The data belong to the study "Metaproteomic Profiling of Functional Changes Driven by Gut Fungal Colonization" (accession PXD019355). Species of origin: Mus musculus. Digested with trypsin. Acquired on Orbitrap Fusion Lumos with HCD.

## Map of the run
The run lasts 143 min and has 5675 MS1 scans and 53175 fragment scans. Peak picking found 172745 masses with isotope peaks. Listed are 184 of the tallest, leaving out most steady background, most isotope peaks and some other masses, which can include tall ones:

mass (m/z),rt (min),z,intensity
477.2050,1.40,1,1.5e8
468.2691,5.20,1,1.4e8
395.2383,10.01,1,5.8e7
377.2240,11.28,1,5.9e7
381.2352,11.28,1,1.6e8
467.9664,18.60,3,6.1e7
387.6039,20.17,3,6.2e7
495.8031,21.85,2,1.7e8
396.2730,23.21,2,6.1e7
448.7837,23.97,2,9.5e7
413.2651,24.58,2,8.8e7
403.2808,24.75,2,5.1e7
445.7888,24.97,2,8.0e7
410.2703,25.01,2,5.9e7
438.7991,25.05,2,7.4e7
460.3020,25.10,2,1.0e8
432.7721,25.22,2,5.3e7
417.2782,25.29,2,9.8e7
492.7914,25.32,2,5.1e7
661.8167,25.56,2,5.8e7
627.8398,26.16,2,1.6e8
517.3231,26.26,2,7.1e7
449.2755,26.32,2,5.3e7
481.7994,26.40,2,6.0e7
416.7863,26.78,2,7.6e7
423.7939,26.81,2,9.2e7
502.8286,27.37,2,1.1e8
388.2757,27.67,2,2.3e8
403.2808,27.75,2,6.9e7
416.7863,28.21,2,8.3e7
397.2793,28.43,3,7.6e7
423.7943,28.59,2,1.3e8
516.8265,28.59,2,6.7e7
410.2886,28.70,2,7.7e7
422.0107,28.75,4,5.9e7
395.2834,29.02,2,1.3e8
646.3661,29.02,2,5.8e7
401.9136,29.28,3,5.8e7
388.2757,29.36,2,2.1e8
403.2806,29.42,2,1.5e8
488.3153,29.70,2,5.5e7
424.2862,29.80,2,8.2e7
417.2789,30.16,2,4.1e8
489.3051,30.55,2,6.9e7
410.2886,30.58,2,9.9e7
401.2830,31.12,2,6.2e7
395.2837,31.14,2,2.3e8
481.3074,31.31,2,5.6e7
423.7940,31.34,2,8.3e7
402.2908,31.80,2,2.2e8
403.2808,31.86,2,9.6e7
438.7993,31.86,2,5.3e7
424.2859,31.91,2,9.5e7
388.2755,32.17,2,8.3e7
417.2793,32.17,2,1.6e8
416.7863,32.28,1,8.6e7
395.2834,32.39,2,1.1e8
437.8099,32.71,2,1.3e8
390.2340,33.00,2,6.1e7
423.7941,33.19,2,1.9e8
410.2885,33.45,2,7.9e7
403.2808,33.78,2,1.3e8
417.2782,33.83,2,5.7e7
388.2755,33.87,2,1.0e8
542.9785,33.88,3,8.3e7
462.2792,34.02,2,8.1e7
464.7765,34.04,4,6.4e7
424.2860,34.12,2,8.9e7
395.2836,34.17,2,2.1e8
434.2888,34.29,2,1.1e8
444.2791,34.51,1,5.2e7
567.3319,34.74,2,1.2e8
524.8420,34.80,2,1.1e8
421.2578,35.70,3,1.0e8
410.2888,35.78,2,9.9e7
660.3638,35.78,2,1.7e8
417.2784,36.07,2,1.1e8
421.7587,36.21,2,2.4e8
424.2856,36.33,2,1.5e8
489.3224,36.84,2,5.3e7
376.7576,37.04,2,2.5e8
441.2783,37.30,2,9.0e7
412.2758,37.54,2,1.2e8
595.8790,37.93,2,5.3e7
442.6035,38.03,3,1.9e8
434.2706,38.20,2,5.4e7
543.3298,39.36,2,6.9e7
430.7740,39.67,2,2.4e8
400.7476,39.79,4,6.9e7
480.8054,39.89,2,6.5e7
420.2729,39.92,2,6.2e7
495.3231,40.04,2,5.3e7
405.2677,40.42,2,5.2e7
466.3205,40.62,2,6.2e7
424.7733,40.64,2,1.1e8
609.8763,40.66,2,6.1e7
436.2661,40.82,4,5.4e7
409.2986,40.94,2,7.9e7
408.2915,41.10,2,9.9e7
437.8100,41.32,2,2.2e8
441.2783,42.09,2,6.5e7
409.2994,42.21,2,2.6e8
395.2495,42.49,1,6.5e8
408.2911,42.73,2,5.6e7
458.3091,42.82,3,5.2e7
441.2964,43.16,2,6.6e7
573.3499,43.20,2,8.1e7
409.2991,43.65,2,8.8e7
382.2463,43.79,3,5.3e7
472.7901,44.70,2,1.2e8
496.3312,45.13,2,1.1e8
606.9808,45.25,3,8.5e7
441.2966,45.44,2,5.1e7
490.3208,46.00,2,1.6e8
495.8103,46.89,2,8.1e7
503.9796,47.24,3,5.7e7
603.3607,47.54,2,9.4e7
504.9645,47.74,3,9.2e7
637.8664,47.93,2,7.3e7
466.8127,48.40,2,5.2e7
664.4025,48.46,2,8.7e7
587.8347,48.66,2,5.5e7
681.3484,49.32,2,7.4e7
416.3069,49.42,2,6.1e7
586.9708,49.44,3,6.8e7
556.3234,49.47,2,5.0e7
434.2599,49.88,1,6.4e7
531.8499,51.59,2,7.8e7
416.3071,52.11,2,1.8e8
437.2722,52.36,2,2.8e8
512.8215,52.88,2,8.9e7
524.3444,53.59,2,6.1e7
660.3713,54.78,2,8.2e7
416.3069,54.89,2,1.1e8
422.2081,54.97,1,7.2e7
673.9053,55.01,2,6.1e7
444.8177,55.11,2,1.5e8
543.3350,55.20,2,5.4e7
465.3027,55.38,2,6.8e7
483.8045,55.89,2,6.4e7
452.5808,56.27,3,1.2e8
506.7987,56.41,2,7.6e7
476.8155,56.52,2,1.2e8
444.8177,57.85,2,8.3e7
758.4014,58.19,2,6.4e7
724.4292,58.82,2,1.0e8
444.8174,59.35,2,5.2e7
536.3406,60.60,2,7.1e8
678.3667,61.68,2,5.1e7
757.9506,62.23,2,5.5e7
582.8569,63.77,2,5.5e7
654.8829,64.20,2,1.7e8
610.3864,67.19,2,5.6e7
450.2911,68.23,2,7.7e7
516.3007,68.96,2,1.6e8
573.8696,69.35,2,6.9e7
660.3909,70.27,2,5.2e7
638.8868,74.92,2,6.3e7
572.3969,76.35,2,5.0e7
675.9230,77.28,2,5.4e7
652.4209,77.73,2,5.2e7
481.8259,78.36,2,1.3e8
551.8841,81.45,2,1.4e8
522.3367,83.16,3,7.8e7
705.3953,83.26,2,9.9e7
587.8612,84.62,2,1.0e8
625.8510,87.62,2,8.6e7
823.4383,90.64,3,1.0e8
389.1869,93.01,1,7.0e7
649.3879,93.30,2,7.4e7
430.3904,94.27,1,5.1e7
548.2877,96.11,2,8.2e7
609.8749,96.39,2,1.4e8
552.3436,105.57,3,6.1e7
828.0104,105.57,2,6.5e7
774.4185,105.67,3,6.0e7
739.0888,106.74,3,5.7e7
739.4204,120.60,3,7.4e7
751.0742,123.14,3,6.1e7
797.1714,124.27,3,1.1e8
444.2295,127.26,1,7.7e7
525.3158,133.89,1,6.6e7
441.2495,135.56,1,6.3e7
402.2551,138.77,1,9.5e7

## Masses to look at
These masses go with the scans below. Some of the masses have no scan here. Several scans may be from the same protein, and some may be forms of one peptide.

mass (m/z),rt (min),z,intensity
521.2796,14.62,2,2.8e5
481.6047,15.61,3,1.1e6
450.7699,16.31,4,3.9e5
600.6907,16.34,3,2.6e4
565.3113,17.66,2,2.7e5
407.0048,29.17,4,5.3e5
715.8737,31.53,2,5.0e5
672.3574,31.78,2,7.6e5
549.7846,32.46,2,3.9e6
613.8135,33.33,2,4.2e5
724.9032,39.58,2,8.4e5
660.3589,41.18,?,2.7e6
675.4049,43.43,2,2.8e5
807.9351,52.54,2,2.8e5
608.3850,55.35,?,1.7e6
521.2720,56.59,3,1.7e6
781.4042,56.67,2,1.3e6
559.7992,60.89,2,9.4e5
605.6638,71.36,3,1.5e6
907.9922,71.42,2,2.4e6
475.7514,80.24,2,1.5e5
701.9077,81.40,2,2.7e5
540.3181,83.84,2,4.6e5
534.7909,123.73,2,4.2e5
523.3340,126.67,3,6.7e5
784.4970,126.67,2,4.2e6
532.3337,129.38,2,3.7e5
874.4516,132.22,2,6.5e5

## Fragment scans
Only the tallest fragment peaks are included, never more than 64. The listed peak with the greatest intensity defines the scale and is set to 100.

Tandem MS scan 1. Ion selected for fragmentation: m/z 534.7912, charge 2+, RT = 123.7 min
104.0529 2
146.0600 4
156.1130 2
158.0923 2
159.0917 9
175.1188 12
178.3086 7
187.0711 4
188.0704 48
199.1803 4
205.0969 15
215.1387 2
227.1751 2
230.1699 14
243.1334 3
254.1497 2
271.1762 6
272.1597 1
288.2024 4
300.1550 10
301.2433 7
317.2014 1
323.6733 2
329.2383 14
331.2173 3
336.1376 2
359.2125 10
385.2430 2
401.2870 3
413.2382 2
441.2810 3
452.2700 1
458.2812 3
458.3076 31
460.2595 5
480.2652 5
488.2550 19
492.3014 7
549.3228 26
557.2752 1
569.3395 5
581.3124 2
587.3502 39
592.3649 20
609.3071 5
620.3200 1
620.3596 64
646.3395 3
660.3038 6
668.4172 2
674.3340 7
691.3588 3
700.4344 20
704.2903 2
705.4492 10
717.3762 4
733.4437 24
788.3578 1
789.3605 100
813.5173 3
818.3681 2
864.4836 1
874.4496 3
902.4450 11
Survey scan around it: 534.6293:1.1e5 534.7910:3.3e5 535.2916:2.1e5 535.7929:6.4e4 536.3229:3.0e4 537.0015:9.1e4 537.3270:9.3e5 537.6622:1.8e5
Peptide candidates:
* [+229.1629]-VYGALMW (98%)
Ions assigned: 620.3596 [b4] | 549.3228 [b3] | 733.4437 [b5] | 592.3649 [a4] | 205.0969 [y1] | 329.2383 [b1] | 230.1699 [tag ion] | 705.4492 [a5] | 159.0917 [immonium W] | 492.3014 [b2] | 301.2433 [a1] | 336.1376 [y2] | 104.0529 [immonium M] | 864.4836 [b6]

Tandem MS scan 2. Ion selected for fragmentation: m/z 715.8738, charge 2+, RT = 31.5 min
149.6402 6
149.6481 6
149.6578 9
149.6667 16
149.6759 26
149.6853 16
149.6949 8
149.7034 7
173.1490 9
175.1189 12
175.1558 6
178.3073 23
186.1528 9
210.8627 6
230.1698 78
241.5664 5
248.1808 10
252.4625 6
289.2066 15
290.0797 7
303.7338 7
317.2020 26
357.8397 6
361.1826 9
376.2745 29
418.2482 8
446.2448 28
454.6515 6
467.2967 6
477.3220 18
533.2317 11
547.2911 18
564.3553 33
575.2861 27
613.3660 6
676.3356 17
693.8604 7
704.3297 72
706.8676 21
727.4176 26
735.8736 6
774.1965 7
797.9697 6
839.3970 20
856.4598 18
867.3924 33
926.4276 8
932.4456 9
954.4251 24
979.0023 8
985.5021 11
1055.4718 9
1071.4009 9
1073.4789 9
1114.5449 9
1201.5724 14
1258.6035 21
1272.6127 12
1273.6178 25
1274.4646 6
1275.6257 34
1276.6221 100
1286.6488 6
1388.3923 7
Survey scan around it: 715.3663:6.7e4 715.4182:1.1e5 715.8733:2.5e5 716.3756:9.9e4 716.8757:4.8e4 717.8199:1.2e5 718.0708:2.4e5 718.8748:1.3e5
Peptide candidates:
* [+229.1629]-SEEEYSTK[+229.1629] (99%)
Ions assigned: 230.1698 [tag ion] | 704.3297 [b4] | 564.3553 [y3] | 867.3924 [b5] | 376.2745 [y1] | 446.2448 [b2] | 575.2861 [b3] | 317.2020 [b1] | 727.4176 [y4] | 954.4251 [b6] | 706.8676 [precursor-H2O 2+] | 839.3970 [a5] | 477.3220 [y2] | 856.4598 [y5] | 547.2911 [a3] | 676.3356 [a4] | 289.2066 [a1] | 985.5021 [y6] | 1114.5449 [y7] | 1055.4718 [b7] | 418.2482 [a2] | 926.4276 [a6]

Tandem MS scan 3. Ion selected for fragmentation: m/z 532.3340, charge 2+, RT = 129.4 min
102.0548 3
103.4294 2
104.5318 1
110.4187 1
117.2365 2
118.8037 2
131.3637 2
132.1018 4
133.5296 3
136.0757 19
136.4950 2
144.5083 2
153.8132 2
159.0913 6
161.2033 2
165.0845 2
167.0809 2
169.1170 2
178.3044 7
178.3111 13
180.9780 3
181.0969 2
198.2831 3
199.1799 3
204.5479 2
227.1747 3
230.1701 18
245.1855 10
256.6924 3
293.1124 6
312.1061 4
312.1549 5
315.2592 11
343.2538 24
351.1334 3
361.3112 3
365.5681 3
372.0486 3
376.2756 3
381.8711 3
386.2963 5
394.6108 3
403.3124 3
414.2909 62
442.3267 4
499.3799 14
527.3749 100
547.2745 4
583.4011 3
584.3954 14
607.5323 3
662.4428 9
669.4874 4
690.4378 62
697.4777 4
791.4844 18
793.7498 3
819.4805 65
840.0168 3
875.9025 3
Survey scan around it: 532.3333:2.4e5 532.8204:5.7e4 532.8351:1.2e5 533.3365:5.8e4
Peptide candidates:
* [+229.1629]-IAIYELL (98%)
Ions assigned: 527.3749 [b3] | 819.4805 [b5] | 414.2909 [b2] | 690.4378 [b4] | 343.2538 [b1] | 136.0757 [immonium Y] | 230.1701 [tag ion] | 791.4844 [a5] | 499.3799 [a3] | 315.2592 [a1] | 245.1855 [y2] | 662.4428 [a4] | 293.1124 [YE internal] | 386.2963 [a2] | 132.1018 [y1] | 227.1747 [y2-H2O] | 102.0548 [immonium E]

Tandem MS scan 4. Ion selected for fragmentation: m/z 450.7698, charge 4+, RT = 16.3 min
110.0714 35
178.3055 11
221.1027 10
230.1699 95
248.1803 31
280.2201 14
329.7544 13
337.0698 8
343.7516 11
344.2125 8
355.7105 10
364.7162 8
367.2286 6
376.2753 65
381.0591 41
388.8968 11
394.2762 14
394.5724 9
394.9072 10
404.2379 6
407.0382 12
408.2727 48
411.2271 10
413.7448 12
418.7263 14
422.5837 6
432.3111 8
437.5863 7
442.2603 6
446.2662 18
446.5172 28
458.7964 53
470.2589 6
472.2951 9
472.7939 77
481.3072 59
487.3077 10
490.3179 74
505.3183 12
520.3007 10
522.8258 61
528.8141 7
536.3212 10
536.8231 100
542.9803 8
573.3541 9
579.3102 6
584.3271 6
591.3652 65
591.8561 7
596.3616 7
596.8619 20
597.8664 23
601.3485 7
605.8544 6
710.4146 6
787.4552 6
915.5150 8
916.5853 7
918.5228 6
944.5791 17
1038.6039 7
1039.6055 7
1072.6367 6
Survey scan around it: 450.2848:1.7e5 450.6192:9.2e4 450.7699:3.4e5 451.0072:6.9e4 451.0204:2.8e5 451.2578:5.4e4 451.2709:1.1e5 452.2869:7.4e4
Peptide candidates:
* [+229.1629]-K[+229.1629]VEEQHTNK[+229.1629] (99%)
Ions assigned: 536.8231 [b5 2+] | 230.1699 [tag ion] | 472.7939 [b4 2+] | 490.3179 [y2] | 591.3652 [y3] | 376.2753 [y1] | 408.2727 [b3 2+] | 110.0714 [immonium H] | 446.5172 [precursor-NH3 4+] | 446.2662 [precursor-H2O 4+] | 944.5791 [b4] | 343.7516 [b2 2+] | 355.7105 [y4-H2O 2+] | 573.3541 [y3-H2O] | 364.7162 [y4 2+] | 916.5853 [a4] | 437.5863 [b7 3+] | 1072.6367 [b5] | 710.4146 [y4-H2O]

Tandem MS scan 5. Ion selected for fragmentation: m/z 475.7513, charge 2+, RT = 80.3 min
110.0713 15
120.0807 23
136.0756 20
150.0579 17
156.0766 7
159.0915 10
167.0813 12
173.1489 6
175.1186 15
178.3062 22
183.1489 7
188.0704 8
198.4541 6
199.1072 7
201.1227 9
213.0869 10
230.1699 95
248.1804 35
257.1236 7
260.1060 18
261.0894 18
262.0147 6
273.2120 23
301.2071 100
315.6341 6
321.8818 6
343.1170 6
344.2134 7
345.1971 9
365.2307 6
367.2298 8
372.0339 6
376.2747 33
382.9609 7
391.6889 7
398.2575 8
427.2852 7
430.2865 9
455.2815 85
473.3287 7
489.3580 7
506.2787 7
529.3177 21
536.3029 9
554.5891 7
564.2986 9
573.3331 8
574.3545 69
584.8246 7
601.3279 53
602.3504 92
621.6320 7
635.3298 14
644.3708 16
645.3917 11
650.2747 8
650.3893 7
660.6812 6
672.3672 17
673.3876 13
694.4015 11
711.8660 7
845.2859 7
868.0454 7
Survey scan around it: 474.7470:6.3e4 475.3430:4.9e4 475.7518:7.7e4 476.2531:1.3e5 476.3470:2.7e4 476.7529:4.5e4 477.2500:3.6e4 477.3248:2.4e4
Peptide candidates:
* [+229.1629]-APGFAQM (98%)
Ions assigned: 301.2071 [b1] | 230.1699 [tag ion] | 602.3504 [b4] | 455.2815 [b3] | 574.3545 [a4] | 120.0807 [immonium F] | 273.2120 [a1] | 260.1060 [y2-H2O] | 261.0894 [y2-NH3] | 150.0579 [y1] | 673.3876 [b5] | 645.3917 [a5] | 398.2575 [b2] | 427.2852 [a3]

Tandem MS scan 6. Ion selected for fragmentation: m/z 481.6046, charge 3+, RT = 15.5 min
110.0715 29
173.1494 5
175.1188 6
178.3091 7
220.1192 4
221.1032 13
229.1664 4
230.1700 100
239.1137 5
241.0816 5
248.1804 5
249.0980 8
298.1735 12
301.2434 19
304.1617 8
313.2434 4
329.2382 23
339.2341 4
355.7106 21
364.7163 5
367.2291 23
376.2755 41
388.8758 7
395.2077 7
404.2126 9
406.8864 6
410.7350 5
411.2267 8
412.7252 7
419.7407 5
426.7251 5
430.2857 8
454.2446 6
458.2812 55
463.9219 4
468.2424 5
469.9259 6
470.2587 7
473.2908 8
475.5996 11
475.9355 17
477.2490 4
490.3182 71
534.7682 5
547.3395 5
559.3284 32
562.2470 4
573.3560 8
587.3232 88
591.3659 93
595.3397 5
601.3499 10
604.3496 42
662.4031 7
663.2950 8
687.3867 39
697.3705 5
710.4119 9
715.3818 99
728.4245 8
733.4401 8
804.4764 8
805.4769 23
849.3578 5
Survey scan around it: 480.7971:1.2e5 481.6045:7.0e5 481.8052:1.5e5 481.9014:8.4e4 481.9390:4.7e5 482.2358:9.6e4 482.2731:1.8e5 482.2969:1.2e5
Against scan 4, the neutral mass is about 357.26 Da lighter. Shared peaks include scan 4's y1, y2, y3 and y4 2+. Moved by the same mass: that scan's b4 to 587.3232 (b3 here), b5 to 715.3818 (b4 here).
Peptide candidates:
* [+229.1629]-VEEQHTNK[+229.1629] (99%)
Ions assigned: 230.1700 [tag ion] | 715.3818 [b4] | 591.3659 [y3] | 587.3232 [b3] | 490.3182 [y2] | 458.2812 [b2] | 376.2755 [y1] | 687.3867 [a4] | 559.3284 [a3] | 110.0715 [immonium H] | 329.2382 [b1] | 355.7106 [y4-H2O 2+] | 301.2434 [a1] | 475.9355 [precursor-H2O 3+ isotope] | 221.1032 [HT-H2O internal] | 475.5996 [precursor-H2O 3+] | 710.4119 [y4-H2O] | 473.2908 [y2-NH3] | 430.2857 [a2] | 728.4245 [y4] | 573.3560 [y3-H2O] | 697.3705 [b4-H2O] | 468.2424 [b6-H2O 2+] | 426.7251 [b5 2+] | 239.1137 [HT internal] | 364.7163 [y4 2+] | 419.7407 [y5-H2O 2+] | 477.2490 [b6 2+]

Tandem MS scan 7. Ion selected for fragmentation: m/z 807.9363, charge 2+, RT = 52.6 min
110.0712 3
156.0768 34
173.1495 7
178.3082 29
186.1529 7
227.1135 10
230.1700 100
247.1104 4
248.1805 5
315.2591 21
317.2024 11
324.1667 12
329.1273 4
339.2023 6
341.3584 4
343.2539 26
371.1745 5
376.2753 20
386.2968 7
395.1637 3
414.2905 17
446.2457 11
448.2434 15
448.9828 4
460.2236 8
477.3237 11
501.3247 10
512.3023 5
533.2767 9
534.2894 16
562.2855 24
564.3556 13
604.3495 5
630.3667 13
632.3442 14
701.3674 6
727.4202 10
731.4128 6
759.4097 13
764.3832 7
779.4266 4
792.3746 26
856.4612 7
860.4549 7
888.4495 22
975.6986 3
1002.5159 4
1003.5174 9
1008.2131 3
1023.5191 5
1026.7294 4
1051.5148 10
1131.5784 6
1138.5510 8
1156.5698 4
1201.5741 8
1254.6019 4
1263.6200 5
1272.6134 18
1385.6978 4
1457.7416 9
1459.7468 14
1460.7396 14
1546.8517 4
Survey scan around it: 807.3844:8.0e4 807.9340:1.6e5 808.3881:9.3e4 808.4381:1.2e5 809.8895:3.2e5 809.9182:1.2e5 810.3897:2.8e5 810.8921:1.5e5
Compared with scan 2, this peptide measures about 184.12 Da heavier. The peaks in common include scan 2's y1, y2, y3, y4 and y5. Shifted by that mass: scan 2's b1 to 501.3247 (b3 here), b2 to 630.3667 (b4 here), b3 to 759.4097 (b5 here), b4 to 888.4495 (b6 here), b5 to 1051.5148 (b7 here).
Peptide candidates:
* [+229.1629]-IASEEEYSTK[+229.1629] (99%)
Ions assigned: 230.1700 [tag ion] | 343.2539 [b1] | 888.4495 [b6] | 315.2591 [a1] | 376.2753 [y1] | 1272.6134 [y9] | 414.2905 [b2] | 759.4097 [b5] | 564.3556 [y3] | 630.3667 [b4] | 477.3237 [y2] | 727.4202 [y4] | 501.3247 [b3] | 1051.5148 [b7] | 1201.5741 [y8] | 1138.5510 [b8] | 856.4612 [y5] | 386.2968 [a2] | 860.4549 [a6] | 731.4128 [a5] | 1023.5191 [a7] | 1254.6019 [y9-H2O]

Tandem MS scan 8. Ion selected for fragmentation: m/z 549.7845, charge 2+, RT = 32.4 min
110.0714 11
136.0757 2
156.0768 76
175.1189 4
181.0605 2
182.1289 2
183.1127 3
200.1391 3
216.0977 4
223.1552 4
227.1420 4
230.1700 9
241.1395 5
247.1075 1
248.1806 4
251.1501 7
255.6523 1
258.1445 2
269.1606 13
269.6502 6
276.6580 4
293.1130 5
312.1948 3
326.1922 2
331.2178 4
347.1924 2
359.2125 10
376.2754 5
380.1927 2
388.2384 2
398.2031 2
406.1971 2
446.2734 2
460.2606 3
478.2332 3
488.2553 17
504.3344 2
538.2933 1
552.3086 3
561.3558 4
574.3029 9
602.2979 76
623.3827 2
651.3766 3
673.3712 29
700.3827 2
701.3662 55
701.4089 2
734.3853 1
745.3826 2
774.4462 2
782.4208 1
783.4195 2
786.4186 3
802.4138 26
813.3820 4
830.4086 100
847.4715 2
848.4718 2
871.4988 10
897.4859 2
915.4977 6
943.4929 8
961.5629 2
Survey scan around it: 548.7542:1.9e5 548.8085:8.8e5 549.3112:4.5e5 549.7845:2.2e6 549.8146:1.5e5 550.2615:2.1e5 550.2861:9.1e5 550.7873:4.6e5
Peptide candidates:
* [+229.1629]-EENVEIH (99%)
Ions assigned: 830.4086 [b5] | 602.2979 [b3] | 156.0768 [y1] | 701.3662 [b4] | 673.3712 [a4] | 802.4138 [a5] | 488.2553 [b2] | 269.1606 [y2] | 110.0714 [immonium H] | 359.2125 [b1] | 230.1700 [tag ion] | 574.3029 [a3] | 943.4929 [b6] | 251.1501 [y2-H2O] | 915.4977 [a6] | 331.2178 [a1] | 813.3820 [b5-NH3] | 460.2606 [a2] | 380.1927 [y3-H2O] | 398.2031 [y3]

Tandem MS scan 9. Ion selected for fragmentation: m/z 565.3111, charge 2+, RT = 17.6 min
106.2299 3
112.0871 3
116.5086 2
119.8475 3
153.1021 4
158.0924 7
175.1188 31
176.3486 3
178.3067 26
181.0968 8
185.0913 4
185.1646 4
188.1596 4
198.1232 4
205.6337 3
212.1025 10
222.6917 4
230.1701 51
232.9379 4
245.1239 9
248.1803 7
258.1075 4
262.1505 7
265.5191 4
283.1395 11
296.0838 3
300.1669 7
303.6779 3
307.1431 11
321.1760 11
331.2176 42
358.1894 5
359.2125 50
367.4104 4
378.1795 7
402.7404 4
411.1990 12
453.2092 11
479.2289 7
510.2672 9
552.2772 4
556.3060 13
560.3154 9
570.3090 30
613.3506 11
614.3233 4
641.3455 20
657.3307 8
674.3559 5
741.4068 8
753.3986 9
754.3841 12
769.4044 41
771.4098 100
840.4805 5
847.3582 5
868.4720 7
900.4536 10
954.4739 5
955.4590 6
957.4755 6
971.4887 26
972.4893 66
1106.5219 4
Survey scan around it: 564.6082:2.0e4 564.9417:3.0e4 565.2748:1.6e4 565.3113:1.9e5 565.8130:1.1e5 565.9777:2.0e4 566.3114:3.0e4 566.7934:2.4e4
Peptide candidates:
* [+229.1629]-EPNAQVSR (99%)
Ions assigned: 771.4098 [y7] | 230.1701 [tag ion] | 359.2125 [b1] | 331.2176 [a1] | 769.4044 [b5] | 175.1188 [y1] | 570.3090 [b3] | 641.3455 [b4] | 556.3060 [precursor-H2O 2+] | 411.1990 [PNAQ internal] | 754.3841 [y7-NH3] | 283.1395 [PNA internal] | 613.3506 [a4] | 212.1025 [PN internal] | 560.3154 [y5] | 753.3986 [y7-H2O] | 510.2672 [PNAQV internal] | 245.1239 [y2-NH3] | 741.4068 [a5] | 657.3307 [y6-NH3] | 868.4720 [b6] | 158.0924 [y1-NH3] | 262.1505 [y2] | 840.4805 [a6] | 674.3559 [y6] | 112.0871 [immonium R-NH3]

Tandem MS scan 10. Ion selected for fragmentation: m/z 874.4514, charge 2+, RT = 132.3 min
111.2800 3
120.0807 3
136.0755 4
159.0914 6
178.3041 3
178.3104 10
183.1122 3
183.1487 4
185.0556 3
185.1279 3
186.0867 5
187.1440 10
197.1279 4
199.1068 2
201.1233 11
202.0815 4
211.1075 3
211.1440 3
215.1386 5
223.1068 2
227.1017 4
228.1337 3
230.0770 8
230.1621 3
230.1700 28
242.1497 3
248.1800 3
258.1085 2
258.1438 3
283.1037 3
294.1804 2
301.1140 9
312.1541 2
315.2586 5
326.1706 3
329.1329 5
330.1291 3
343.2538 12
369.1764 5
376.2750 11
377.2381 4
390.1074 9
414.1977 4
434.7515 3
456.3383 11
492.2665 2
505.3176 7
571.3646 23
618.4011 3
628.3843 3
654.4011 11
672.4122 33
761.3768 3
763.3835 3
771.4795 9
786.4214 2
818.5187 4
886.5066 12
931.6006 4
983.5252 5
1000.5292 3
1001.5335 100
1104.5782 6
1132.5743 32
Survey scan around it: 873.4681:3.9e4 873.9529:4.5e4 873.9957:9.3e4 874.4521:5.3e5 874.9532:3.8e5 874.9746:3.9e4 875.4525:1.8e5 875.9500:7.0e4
Peptide candidates:
* [+229.1629]-LLDTVDDMLANDIA (99%)
Ions assigned: 1001.5335 [b7] | 672.4122 [b4] | 1132.5743 [b8] | 230.1700 [tag ion] | 571.3646 [b3] | 343.2538 [b1] | 886.5066 [b6] | 654.4011 [b4-H2O] | 456.3383 [b2] | 201.1233 [TV internal] | 771.4795 [b5] | 301.1140 [AND internal] | 230.0770 [ND internal] | 1104.5782 [a8] | 315.2586 [a1] | 186.0867 [AN internal] | 983.5252 [b7-H2O] | 202.0815 [ND-CO internal] | 414.1977 [y4-H2O] | 185.1279 [y2-H2O] | 330.1291 [VDD internal] | 183.1122 [TV-H2O internal]

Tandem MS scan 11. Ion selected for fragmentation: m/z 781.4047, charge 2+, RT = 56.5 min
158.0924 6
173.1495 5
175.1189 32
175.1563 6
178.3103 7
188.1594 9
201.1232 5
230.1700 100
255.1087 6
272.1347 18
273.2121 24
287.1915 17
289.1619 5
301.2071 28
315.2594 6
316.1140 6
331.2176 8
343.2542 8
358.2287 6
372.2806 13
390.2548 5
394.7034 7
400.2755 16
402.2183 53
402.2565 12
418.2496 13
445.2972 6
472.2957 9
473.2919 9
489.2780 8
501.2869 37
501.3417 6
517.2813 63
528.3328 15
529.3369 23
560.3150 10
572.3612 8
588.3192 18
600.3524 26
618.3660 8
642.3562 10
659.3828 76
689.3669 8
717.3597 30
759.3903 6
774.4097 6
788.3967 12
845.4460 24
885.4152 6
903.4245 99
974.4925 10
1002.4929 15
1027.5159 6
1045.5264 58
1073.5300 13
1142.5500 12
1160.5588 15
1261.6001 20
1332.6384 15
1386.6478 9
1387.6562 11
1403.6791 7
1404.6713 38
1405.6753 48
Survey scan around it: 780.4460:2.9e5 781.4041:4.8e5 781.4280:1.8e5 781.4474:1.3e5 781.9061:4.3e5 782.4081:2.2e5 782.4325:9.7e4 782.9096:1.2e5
Peptide candidates:
* [+229.1629]-ATDAEADVASLNR (99%)
Ions assigned: 230.1700 [tag ion] | 903.4245 [b7] | 659.3828 [y6] | 517.2813 [b3] | 1045.5264 [y10] | 175.1189 [y1] | 717.3597 [b5] | 301.2071 [b1] | 845.4460 [y8] | 273.2121 [a1] | 1261.6001 [y12] | 588.3192 [b4] | 272.1347 [y2-NH3] | 1002.4929 [b8] | 1160.5588 [b10] | 1073.5300 [b9] | 402.2565 [b2] | 1142.5500 [b10-H2O] | 788.3967 [b6] | 974.4925 [y9] | 560.3150 [y5] | 642.3562 [y6-NH3] | 689.3669 [a5] | 489.2780 [y4] | 885.4152 [b7-H2O] | 774.4097 [y7] | 316.1140 [DAE internal] | 158.0924 [y1-NH3] | 1027.5159 [y10-H2O] | 289.1619 [y2] | 201.1232 [SL internal]

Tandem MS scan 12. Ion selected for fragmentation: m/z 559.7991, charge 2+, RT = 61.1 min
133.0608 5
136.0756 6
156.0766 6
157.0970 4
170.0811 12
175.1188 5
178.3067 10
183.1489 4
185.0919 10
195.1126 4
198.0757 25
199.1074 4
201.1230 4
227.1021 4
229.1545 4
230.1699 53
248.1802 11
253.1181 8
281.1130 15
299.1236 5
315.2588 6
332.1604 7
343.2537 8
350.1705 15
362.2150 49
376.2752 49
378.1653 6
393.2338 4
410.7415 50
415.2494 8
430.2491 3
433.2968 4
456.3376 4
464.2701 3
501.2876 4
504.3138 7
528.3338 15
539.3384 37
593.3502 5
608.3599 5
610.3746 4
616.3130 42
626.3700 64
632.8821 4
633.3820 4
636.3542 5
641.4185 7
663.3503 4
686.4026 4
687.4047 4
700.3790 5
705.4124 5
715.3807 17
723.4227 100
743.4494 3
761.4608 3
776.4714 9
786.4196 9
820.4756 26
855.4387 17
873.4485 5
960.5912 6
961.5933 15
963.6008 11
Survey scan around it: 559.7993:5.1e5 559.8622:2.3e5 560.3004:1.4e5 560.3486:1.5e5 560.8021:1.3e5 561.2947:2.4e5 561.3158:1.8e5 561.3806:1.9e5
Peptide candidates:
* [+229.1629]-AEADVASLN (85%)
Ions assigned: 230.1699 [tag ion] | 616.3130 [b4] | 715.3807 [b5] | 855.4387 [b7-H2O] | 786.4196 [b6] | 873.4485 [b7] | 133.0608 [y1] | 501.2876 [b3] | 430.2491 [b2]

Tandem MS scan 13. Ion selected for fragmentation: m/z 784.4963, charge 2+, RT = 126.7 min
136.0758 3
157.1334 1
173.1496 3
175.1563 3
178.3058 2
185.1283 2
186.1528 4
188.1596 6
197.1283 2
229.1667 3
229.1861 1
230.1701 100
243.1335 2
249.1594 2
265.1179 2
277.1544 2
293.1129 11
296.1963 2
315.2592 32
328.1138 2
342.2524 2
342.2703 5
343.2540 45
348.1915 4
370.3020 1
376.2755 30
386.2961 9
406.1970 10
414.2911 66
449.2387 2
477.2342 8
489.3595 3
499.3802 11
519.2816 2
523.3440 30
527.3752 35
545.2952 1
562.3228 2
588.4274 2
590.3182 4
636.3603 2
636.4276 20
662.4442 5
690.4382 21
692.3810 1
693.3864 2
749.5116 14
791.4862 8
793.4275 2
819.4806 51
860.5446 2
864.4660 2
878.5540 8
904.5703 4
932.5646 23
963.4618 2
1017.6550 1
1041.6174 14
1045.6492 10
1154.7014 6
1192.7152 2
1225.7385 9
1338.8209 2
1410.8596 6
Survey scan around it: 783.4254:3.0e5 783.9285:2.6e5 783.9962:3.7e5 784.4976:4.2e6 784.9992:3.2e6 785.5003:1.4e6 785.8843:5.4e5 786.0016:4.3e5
Compared with scan 3, this peptide measures about 504.32 Da heavier. Shared peaks include that scan's b1, b2, b3, b4 and b5. Shifted by that mass: scan 3's y1 to 636.4276 (y3 here), y2 to 749.5116 (y4 here).
Peptide candidates:
* [+229.1629]-IAIYELLFK[+229.1629] (99%)
Ions assigned: 230.1701 [tag ion] | 414.2911 [b2] | 819.4806 [b5] | 343.2540 [b1] | 527.3752 [b3] | 315.2592 [a1] | 376.2755 [y1] | 523.3440 [y2] | 932.5646 [b6] | 690.4382 [b4] | 636.4276 [y3] | 1041.6174 [y6] | 749.5116 [y4] | 293.1129 [YE internal] | 499.3802 [a3] | 406.1970 [IYE internal] | 1045.6492 [b7] | 1225.7385 [y8] | 386.2961 [a2] | 477.2342 [AIYE internal] | 791.4862 [a5] | 878.5540 [y5] | 1154.7014 [y7] | 662.4442 [a4] | 904.5703 [a6] | 348.1915 [AIY internal] | 136.0758 [immonium Y] | 860.5446 [y5-H2O] | 185.1283 [AI internal] | 277.1544 [IY internal] | 1192.7152 [b8] | 243.1335 [EL internal] | 249.1594 [IY-CO internal] | 265.1179 [YE-CO internal] | 519.2816 [IYEL internal] | 1017.6550 [a7] | 157.1334 [AI-CO internal]

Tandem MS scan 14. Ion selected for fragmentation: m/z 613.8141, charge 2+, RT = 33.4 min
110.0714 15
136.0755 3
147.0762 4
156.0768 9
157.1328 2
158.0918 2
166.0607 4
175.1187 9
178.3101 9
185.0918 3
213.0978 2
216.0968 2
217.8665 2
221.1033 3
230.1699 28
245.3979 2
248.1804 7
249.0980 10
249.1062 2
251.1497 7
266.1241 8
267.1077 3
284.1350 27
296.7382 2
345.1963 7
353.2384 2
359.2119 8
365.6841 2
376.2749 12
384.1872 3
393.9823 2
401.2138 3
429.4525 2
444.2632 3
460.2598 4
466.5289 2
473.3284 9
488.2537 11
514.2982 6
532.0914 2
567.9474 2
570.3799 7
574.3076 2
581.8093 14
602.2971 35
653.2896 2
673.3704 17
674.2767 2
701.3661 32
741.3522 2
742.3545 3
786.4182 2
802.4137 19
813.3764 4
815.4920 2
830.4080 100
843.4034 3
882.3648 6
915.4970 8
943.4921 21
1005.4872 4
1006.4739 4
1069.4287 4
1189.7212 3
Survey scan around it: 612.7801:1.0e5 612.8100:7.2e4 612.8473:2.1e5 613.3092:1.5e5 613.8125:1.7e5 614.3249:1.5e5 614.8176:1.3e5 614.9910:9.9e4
Compared with scan 8, the neutral mass is about 128.06 Da heavier. Recurring here: that scan's b1, b2, b3, b4, b5 and b6. Moved by the same mass: that scan's y1 to 284.1350 (y2 here).
Peptide candidates:
* [+229.1629]-EENVEIHQ (99%)
Ions assigned: 830.4080 [b5] | 602.2971 [b3] | 701.3661 [b4] | 230.1699 [tag ion] | 284.1350 [y2] | 943.4921 [b6] | 802.4137 [a5] | 673.3704 [a4] | 110.0714 [immonium H] | 488.2537 [b2] | 359.2119 [b1] | 266.1241 [y2-H2O] | 915.4970 [a6] | 251.1497 [IH internal] | 147.0762 [y1] | 460.2598 [a2] | 813.3764 [b5-NH3] | 267.1077 [y2-NH3] | 574.3076 [a3]

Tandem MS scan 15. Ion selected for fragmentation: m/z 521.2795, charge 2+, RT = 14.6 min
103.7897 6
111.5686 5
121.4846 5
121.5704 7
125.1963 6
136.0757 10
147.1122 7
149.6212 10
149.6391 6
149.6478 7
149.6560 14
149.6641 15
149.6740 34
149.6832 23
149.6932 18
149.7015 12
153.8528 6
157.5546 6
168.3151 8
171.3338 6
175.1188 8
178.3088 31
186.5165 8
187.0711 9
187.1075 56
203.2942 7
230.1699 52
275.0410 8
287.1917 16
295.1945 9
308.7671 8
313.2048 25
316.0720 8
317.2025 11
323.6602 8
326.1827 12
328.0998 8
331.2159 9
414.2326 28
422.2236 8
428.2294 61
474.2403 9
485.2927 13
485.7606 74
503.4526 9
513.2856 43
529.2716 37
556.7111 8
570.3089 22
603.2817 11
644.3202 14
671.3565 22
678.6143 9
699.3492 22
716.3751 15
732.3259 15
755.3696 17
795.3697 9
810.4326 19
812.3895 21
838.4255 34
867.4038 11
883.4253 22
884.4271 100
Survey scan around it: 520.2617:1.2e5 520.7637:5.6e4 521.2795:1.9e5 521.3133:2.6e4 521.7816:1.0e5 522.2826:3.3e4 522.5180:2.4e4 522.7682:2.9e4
Peptide candidates:
* [+229.1629]-GPEGERPA (95%)
Ions assigned: 428.2294 [b6 2+] | 187.1075 [y2] | 230.1699 [tag ion] | 513.2856 [b3] | 529.2716 [y5] | 838.4255 [b6-NH3] | 570.3089 [b4] | 699.3492 [b5] | 671.3565 [a5] | 755.3696 [y7] | 287.1917 [b1] | 485.2927 [a3] | 326.1827 [y3-NH3]

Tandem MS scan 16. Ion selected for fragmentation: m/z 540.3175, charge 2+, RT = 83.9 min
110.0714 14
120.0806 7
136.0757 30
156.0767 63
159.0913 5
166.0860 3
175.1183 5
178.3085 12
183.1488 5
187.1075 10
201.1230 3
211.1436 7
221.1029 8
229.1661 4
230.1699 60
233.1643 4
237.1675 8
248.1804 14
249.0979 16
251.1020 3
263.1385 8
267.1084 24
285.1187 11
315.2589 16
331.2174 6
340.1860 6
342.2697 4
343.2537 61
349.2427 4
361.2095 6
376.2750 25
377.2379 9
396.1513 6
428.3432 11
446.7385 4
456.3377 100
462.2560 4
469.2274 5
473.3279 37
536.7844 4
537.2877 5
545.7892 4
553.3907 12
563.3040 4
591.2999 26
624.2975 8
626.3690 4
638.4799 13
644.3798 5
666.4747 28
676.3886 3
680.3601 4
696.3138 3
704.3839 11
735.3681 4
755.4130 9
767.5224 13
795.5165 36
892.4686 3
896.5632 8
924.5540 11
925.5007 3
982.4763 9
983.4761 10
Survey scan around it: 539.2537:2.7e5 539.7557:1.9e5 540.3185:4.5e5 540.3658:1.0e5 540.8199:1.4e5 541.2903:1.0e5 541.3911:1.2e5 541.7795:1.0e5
Peptide candidates:
* [+229.1629]-LLPLEEH (98%)
Ions assigned: 456.3377 [b2] | 156.0767 [y1] | 343.2537 [b1] | 230.1699 [tag ion] | 795.5165 [b5] | 666.4747 [b4] | 267.1084 [y2-H2O] | 315.2589 [a1] | 110.0714 [immonium H] | 638.4799 [a4] | 767.5224 [a5] | 553.3907 [b3] | 285.1187 [y2] | 924.5540 [b6] | 428.3432 [a2] | 624.2975 [y5] | 896.5632 [a6] | 211.1436 [LP internal] | 396.1513 [y3-H2O] | 340.1860 [PLE internal] | 183.1488 [LP-CO internal] | 469.2274 [PLEE internal]

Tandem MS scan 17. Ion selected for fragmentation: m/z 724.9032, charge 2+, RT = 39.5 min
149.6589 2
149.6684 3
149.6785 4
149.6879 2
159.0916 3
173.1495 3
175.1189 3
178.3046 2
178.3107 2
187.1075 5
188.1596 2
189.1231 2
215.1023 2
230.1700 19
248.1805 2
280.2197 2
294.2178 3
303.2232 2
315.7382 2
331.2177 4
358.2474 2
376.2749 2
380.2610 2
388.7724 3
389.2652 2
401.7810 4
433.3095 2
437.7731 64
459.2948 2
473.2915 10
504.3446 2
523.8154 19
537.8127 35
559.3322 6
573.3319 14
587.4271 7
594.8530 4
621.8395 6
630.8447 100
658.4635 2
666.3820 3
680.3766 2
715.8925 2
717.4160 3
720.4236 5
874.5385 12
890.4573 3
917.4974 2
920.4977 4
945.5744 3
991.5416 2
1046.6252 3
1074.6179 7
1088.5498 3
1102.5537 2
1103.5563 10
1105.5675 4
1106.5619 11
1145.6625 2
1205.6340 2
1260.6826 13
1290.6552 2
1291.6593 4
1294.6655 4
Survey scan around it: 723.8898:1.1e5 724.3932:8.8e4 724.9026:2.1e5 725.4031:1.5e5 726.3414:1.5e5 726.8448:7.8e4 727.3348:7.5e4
Peptide candidates:
* [+229.1629]-K[+229.1629]ATDAEADVA (99%)
Ions assigned: 630.8447 [b8 2+] | 537.8127 [b6 2+] | 230.1700 [tag ion] | 573.3319 [b7 2+] | 1260.6826 [b8] | 874.5385 [b4] | 473.2915 [b5 2+] | 1074.6179 [b6] | 587.4271 [b1] | 621.8395 [b8-H2O 2+] | 187.1075 [DV-CO internal] | 1046.6252 [a6] | 945.5744 [b5] | 189.1231 [y2] | 1145.6625 [b7] | 680.3766 [b9 2+] | 215.1023 [DV internal] | 715.8925 [precursor-H2O 2+] | 658.4635 [b2]

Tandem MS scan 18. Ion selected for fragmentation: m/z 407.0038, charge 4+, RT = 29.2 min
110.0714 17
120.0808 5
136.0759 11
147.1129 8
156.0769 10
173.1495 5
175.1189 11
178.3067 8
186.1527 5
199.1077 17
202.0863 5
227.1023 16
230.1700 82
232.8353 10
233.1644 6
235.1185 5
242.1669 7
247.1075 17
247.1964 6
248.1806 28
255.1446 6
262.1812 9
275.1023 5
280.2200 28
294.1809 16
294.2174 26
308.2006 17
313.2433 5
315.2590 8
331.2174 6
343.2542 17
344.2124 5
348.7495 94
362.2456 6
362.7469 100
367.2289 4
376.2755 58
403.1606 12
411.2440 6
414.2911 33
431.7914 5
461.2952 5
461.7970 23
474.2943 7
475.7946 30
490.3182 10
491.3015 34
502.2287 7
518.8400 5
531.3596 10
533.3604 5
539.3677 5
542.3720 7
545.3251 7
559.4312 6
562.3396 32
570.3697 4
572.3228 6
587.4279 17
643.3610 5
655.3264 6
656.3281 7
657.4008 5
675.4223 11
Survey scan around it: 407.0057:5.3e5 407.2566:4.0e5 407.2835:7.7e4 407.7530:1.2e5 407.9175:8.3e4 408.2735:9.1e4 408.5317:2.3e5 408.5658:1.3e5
Peptide candidates:
* [+229.1629]-K[+229.1629]HPELADK[+229.1629] (99%)
Ions assigned: 362.7469 [b2 2+] | 230.1700 [tag ion] | 376.2755 [y1] | 491.3015 [y2] | 562.3396 [y3] | 475.7946 [b4 2+] | 294.2174 [b1 2+] | 110.0714 [immonium H] | 587.4279 [b1] | 675.4223 [y4] | 242.1669 [b2 3+] | 559.4312 [a1]

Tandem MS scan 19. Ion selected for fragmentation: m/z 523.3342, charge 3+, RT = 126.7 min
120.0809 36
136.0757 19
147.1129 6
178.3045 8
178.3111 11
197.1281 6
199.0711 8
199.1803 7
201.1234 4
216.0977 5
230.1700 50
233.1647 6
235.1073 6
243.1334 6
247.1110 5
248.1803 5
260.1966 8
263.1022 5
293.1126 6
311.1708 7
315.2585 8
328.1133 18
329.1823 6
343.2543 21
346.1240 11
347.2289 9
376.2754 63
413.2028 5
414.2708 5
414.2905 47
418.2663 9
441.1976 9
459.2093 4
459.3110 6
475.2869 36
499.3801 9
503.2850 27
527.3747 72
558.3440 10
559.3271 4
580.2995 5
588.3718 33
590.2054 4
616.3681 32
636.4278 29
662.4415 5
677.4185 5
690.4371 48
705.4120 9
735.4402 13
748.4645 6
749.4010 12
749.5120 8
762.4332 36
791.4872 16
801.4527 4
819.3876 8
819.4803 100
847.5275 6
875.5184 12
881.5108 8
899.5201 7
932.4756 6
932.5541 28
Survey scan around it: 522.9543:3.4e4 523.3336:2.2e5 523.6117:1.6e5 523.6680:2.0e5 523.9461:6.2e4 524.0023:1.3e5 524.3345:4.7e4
Same neutral mass as scan 13, at another charge and at about the same time. Recurring here: that scan's b1, b2, b3, b4, b5, y1, y3 and y4.
Peptide candidates:
* [+229.1629]-IAIYELLFK[+229.1629] (99%)
Ions assigned: 819.4803 [b5] | 527.3747 [b3] | 376.2754 [y1] | 230.1700 [tag ion] | 690.4371 [b4] | 414.2905 [b2] | 120.0809 [immonium F] | 636.4278 [y3] | 503.2850 [ELLF internal] | 343.2543 [b1] | 136.0757 [immonium Y] | 791.4872 [a5] | 499.3801 [a3] | 749.5120 [y4] | 315.2585 [a1] | 293.1126 [YE internal] | 243.1334 [EL internal] | 662.4415 [a4]

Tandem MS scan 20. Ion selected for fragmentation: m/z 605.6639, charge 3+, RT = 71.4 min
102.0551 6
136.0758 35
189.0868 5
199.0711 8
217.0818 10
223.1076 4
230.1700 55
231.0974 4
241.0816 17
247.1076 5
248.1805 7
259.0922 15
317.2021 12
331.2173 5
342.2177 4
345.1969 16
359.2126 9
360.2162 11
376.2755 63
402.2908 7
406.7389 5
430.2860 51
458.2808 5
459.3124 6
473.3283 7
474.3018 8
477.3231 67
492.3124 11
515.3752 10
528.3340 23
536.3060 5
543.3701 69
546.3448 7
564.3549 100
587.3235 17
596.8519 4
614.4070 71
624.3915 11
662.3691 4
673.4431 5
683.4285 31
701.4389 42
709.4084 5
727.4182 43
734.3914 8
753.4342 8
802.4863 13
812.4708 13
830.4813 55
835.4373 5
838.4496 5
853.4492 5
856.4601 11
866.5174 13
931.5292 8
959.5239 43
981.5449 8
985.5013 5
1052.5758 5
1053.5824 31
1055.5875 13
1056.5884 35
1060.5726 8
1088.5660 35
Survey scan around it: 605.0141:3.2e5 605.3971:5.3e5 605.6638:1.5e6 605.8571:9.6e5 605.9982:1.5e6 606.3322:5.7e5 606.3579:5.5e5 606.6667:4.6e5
Compared with scan 7, the neutral mass is about 200.11 Da heavier. Recurring here: scan 7's y1, y2, y3, y4 and y5. Moved by the same mass: that scan's b1 to 543.3701 (b3 here), b2 to 614.4070 (b4 here), b3 to 701.4389 (b5 here), b4 to 830.4813 (b6 here), b5 to 959.5239 (b7 here).
Peptide candidates:
* [+229.1629]-SLIASEEEYSTK[+229.1629] (99%)
Ions assigned: 564.3549 [y3] | 614.4070 [b4] | 543.3701 [b3] | 477.3231 [y2] | 376.2755 [y1] | 230.1700 [tag ion] | 830.4813 [b6] | 430.2860 [b2] | 959.5239 [b7] | 727.4182 [y4] | 701.4389 [b5] | 1088.5660 [b8] | 136.0758 [immonium Y] | 683.4285 [b5-H2O] | 241.0816 [EE-H2O internal] | 259.0922 [EE internal] | 812.4708 [b6-H2O] | 802.4863 [a6] | 317.2021 [b1] | 856.4601 [y5] | 217.0818 [SE internal] | 515.3752 [a3] | 199.0711 [SE-H2O internal] | 1060.5726 [a8] | 931.5292 [a7] | 546.3448 [y3-H2O] | 402.2908 [a2] | 102.0551 [immonium E] | 459.3124 [y2-H2O] | 838.4496 [y5-H2O] | 985.5013 [y6] | 709.4084 [y4-H2O] | 189.0868 [ST internal] | 673.4431 [a5] | 231.0974 [EE-CO internal]

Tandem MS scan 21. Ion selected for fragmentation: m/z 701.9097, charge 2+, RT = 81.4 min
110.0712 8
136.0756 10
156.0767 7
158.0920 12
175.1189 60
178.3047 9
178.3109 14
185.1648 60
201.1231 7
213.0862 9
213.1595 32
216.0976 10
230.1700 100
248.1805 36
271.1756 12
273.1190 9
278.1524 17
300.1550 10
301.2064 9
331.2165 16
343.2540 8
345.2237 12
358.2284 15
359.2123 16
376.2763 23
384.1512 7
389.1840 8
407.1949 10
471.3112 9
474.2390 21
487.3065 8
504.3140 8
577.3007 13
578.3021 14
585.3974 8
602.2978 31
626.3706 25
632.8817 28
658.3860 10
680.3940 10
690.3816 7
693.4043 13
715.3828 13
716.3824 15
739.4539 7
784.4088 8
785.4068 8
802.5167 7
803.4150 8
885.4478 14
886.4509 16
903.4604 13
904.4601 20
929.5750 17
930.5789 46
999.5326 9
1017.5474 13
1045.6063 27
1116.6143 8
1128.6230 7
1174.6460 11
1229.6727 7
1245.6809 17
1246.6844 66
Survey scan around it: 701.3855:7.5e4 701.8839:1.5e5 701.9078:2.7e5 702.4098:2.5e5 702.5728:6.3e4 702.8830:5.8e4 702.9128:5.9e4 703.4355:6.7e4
Peptide candidates:
* [+229.1629]-EDGAISTIVLR (85%)
Ions assigned: 230.1700 [tag ion] | 175.1189 [y1] | 602.2978 [b4] | 474.2390 [b2] | 929.5750 [y9] | 331.2165 [a1] | 359.2123 [b1] | 885.4478 [b7-H2O] | 903.4604 [b7] | 715.3828 [b5] | 158.0920 [y1-NH3] | 271.1756 [y2-NH3] | 301.2064 [y5 2+] | 785.4068 [b6-H2O isotope] | 784.4088 [b6-H2O]

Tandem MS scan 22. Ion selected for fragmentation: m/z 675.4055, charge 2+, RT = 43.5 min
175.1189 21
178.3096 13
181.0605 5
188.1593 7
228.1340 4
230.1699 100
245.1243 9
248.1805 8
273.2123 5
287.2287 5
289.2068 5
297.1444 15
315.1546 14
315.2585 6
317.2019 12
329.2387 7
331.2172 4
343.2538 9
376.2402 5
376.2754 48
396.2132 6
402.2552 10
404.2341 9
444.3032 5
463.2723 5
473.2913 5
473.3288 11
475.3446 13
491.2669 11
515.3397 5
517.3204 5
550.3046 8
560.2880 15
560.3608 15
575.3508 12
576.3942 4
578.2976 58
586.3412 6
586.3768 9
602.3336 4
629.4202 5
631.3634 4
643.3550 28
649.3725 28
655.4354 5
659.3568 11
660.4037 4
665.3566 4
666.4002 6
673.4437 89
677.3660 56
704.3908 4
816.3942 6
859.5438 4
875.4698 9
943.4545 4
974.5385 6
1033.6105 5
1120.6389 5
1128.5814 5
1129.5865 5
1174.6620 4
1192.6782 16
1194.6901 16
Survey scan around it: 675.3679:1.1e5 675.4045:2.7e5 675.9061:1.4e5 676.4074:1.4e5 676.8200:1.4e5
Peptide candidates:
* [+229.1629]-SSSSVPTVK[+229.1629] (99%)
Ions assigned: 230.1699 [tag ion] | 673.4437 [y4] | 578.2976 [b4] | 677.3660 [b5] | 376.2754 [y1] | 649.3725 [a5] | 560.2880 [b4-H2O] | 475.3446 [y2] | 317.2019 [b1] | 491.2669 [b3] | 659.3568 [b5-H2O] | 875.4698 [b7] | 404.2341 [b2] | 550.3046 [a4] | 666.4002 [precursor-H2O 2+] | 974.5385 [b8] | 463.2723 [a3] | 376.2402 [a2] | 289.2068 [a1] | 655.4354 [y4-H2O] | 1033.6105 [y8] | 859.5438 [y6] | 576.3942 [y3]

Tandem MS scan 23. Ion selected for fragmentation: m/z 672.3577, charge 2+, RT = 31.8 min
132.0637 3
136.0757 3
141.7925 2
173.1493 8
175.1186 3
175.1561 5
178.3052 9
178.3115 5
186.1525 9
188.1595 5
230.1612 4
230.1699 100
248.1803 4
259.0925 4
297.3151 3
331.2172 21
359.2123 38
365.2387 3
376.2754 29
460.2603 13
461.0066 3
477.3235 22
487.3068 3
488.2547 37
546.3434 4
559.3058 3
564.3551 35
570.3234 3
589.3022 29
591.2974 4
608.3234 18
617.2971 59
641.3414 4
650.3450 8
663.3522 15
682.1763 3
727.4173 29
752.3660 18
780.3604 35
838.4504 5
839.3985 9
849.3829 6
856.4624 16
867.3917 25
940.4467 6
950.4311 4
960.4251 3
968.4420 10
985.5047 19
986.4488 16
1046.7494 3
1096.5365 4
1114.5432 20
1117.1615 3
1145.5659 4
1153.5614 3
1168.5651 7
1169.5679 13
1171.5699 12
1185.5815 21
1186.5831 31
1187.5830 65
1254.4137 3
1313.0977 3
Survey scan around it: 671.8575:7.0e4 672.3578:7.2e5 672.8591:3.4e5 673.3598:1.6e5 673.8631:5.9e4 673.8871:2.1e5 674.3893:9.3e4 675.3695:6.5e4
Relative to scan 2, this peptide measures about 87.03 Da lighter. Recurring here: that scan's y1, y2, y3, y4, y5 and y6. Moved by the same mass: scan 2's b2 to 359.2123 (b1 here), b3 to 488.2547 (b2 here), b4 to 617.2971 (b3 here), b5 to 780.3604 (b4 here), b6 to 867.3917 (b5 here).
Peptide candidates:
* [+229.1629]-EEEYSTK[+229.1629] (99%)
Ions assigned: 230.1699 [tag ion] | 617.2971 [b3] | 359.2123 [b1] | 488.2547 [b2] | 780.3604 [b4] | 564.3551 [y3] | 589.3022 [a3] | 727.4173 [y4] | 376.2754 [y1] | 867.3917 [b5] | 477.3235 [y2] | 331.2172 [a1] | 985.5047 [y6] | 752.3660 [a4] | 856.4624 [y5] | 663.3522 [precursor-H2O 2+] | 460.2603 [a2] | 968.4420 [b6] | 839.3985 [a5] | 849.3829 [b5-H2O] | 940.4467 [a6] | 838.4504 [y5-H2O] | 950.4311 [b6-H2O] | 259.0925 [EE internal] | 546.3434 [y3-H2O] | 136.0757 [immonium Y]

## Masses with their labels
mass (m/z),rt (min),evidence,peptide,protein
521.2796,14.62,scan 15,[+229.1629]-GPEGERPA,Rps10
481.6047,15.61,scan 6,[+229.1629]-VEEQHTNK[+229.1629],Acot13
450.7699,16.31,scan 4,[+229.1629]-K[+229.1629]VEEQHTNK[+229.1629],Acot13
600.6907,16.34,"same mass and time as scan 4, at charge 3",[+229.1629]-K[+229.1629]VEEQHTNK[+229.1629],Acot13
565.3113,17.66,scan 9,[+229.1629]-EPNAQVSR,Ociad1
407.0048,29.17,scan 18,[+229.1629]-K[+229.1629]HPELADK[+229.1629],Rps10
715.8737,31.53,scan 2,[+229.1629]-SEEEYSTK[+229.1629],Tpm2
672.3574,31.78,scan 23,[+229.1629]-EEEYSTK[+229.1629],Tpm2
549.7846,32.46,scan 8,[+229.1629]-EENVEIH,Tpm2
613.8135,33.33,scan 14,[+229.1629]-EENVEIHQ,Tpm2
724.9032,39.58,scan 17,[+229.1629]-K[+229.1629]ATDAEADVA,Tpm2 (or a close relative)
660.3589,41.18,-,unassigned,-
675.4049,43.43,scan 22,[+229.1629]-SSSSVPTVK[+229.1629],Aldh6a1
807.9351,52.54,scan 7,[+229.1629]-IASEEEYSTK[+229.1629],Tpm2
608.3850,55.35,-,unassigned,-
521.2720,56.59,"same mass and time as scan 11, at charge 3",[+229.1629]-ATDAEADVASLNR,Tpm2 (or a close relative)
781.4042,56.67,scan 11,[+229.1629]-ATDAEADVASLNR,Tpm2 (or a close relative)
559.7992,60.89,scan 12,[+229.1629]-AEADVASLN,Tpm2 (or a close relative)
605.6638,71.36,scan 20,[+229.1629]-SLIASEEEYSTK[+229.1629],Tpm2
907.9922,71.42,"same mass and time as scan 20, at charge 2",[+229.1629]-SLIASEEEYSTK[+229.1629],Tpm2
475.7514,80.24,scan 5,[+229.1629]-APGFAQM,Cct8
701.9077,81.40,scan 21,[+229.1629]-EDGAISTIVLR,Cct8
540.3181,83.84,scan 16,[+229.1629]-LLPLEEH,Ehd1 (or a close relative)
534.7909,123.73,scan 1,[+229.1629]-VYGALMW,Ehd1 (or a close relative)
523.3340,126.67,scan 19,[+229.1629]-IAIYELLFK[+229.1629],Rps10
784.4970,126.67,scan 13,[+229.1629]-IAIYELLFK[+229.1629],Rps10
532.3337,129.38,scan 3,[+229.1629]-IAIYELL,Rps10
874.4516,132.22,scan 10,[+229.1629]-LLDTVDDMLANDIA,Ehd1

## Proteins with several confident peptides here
- Scans 1, 10 and 16: 3 peptides of EH domain-containing protein 1 (Ehd1, Q9WVK4). These scans cover residues 33-39, 232-238 and 378-391 of its 534 residues. 2 of the peptides could also come from a close relative.
- Scans 2, 7, 8, 11, 12, 14, 17, 20 and 23: 9 peptides of Isoform 2 of Tropomyosin beta chain (Tpm2, P58774-2). These scans cover residues 77-90, 206-217 and 265-272 of its 284 residues. 3 of the peptides could also come from a close relative.
- Scans 3, 13, 15, 18 and 19: 4 peptides of Small ribosomal subunit protein eS10 (Rps10, P63325). These scans cover residues 9-17, 31-38 and 108-115 of its 165 residues.
- Scans 4 and 6: 2 peptides of Acyl-coenzyme A thioesterase 13 (Acot13, Q9CQR4). These scans cover residues 43-51 of its 140 residues.
- Scans 5 and 21: 2 peptides of T-complex protein 1 subunit theta (Cct8, P42932). These scans cover residues 8-14 and 368-378 of its 548 residues.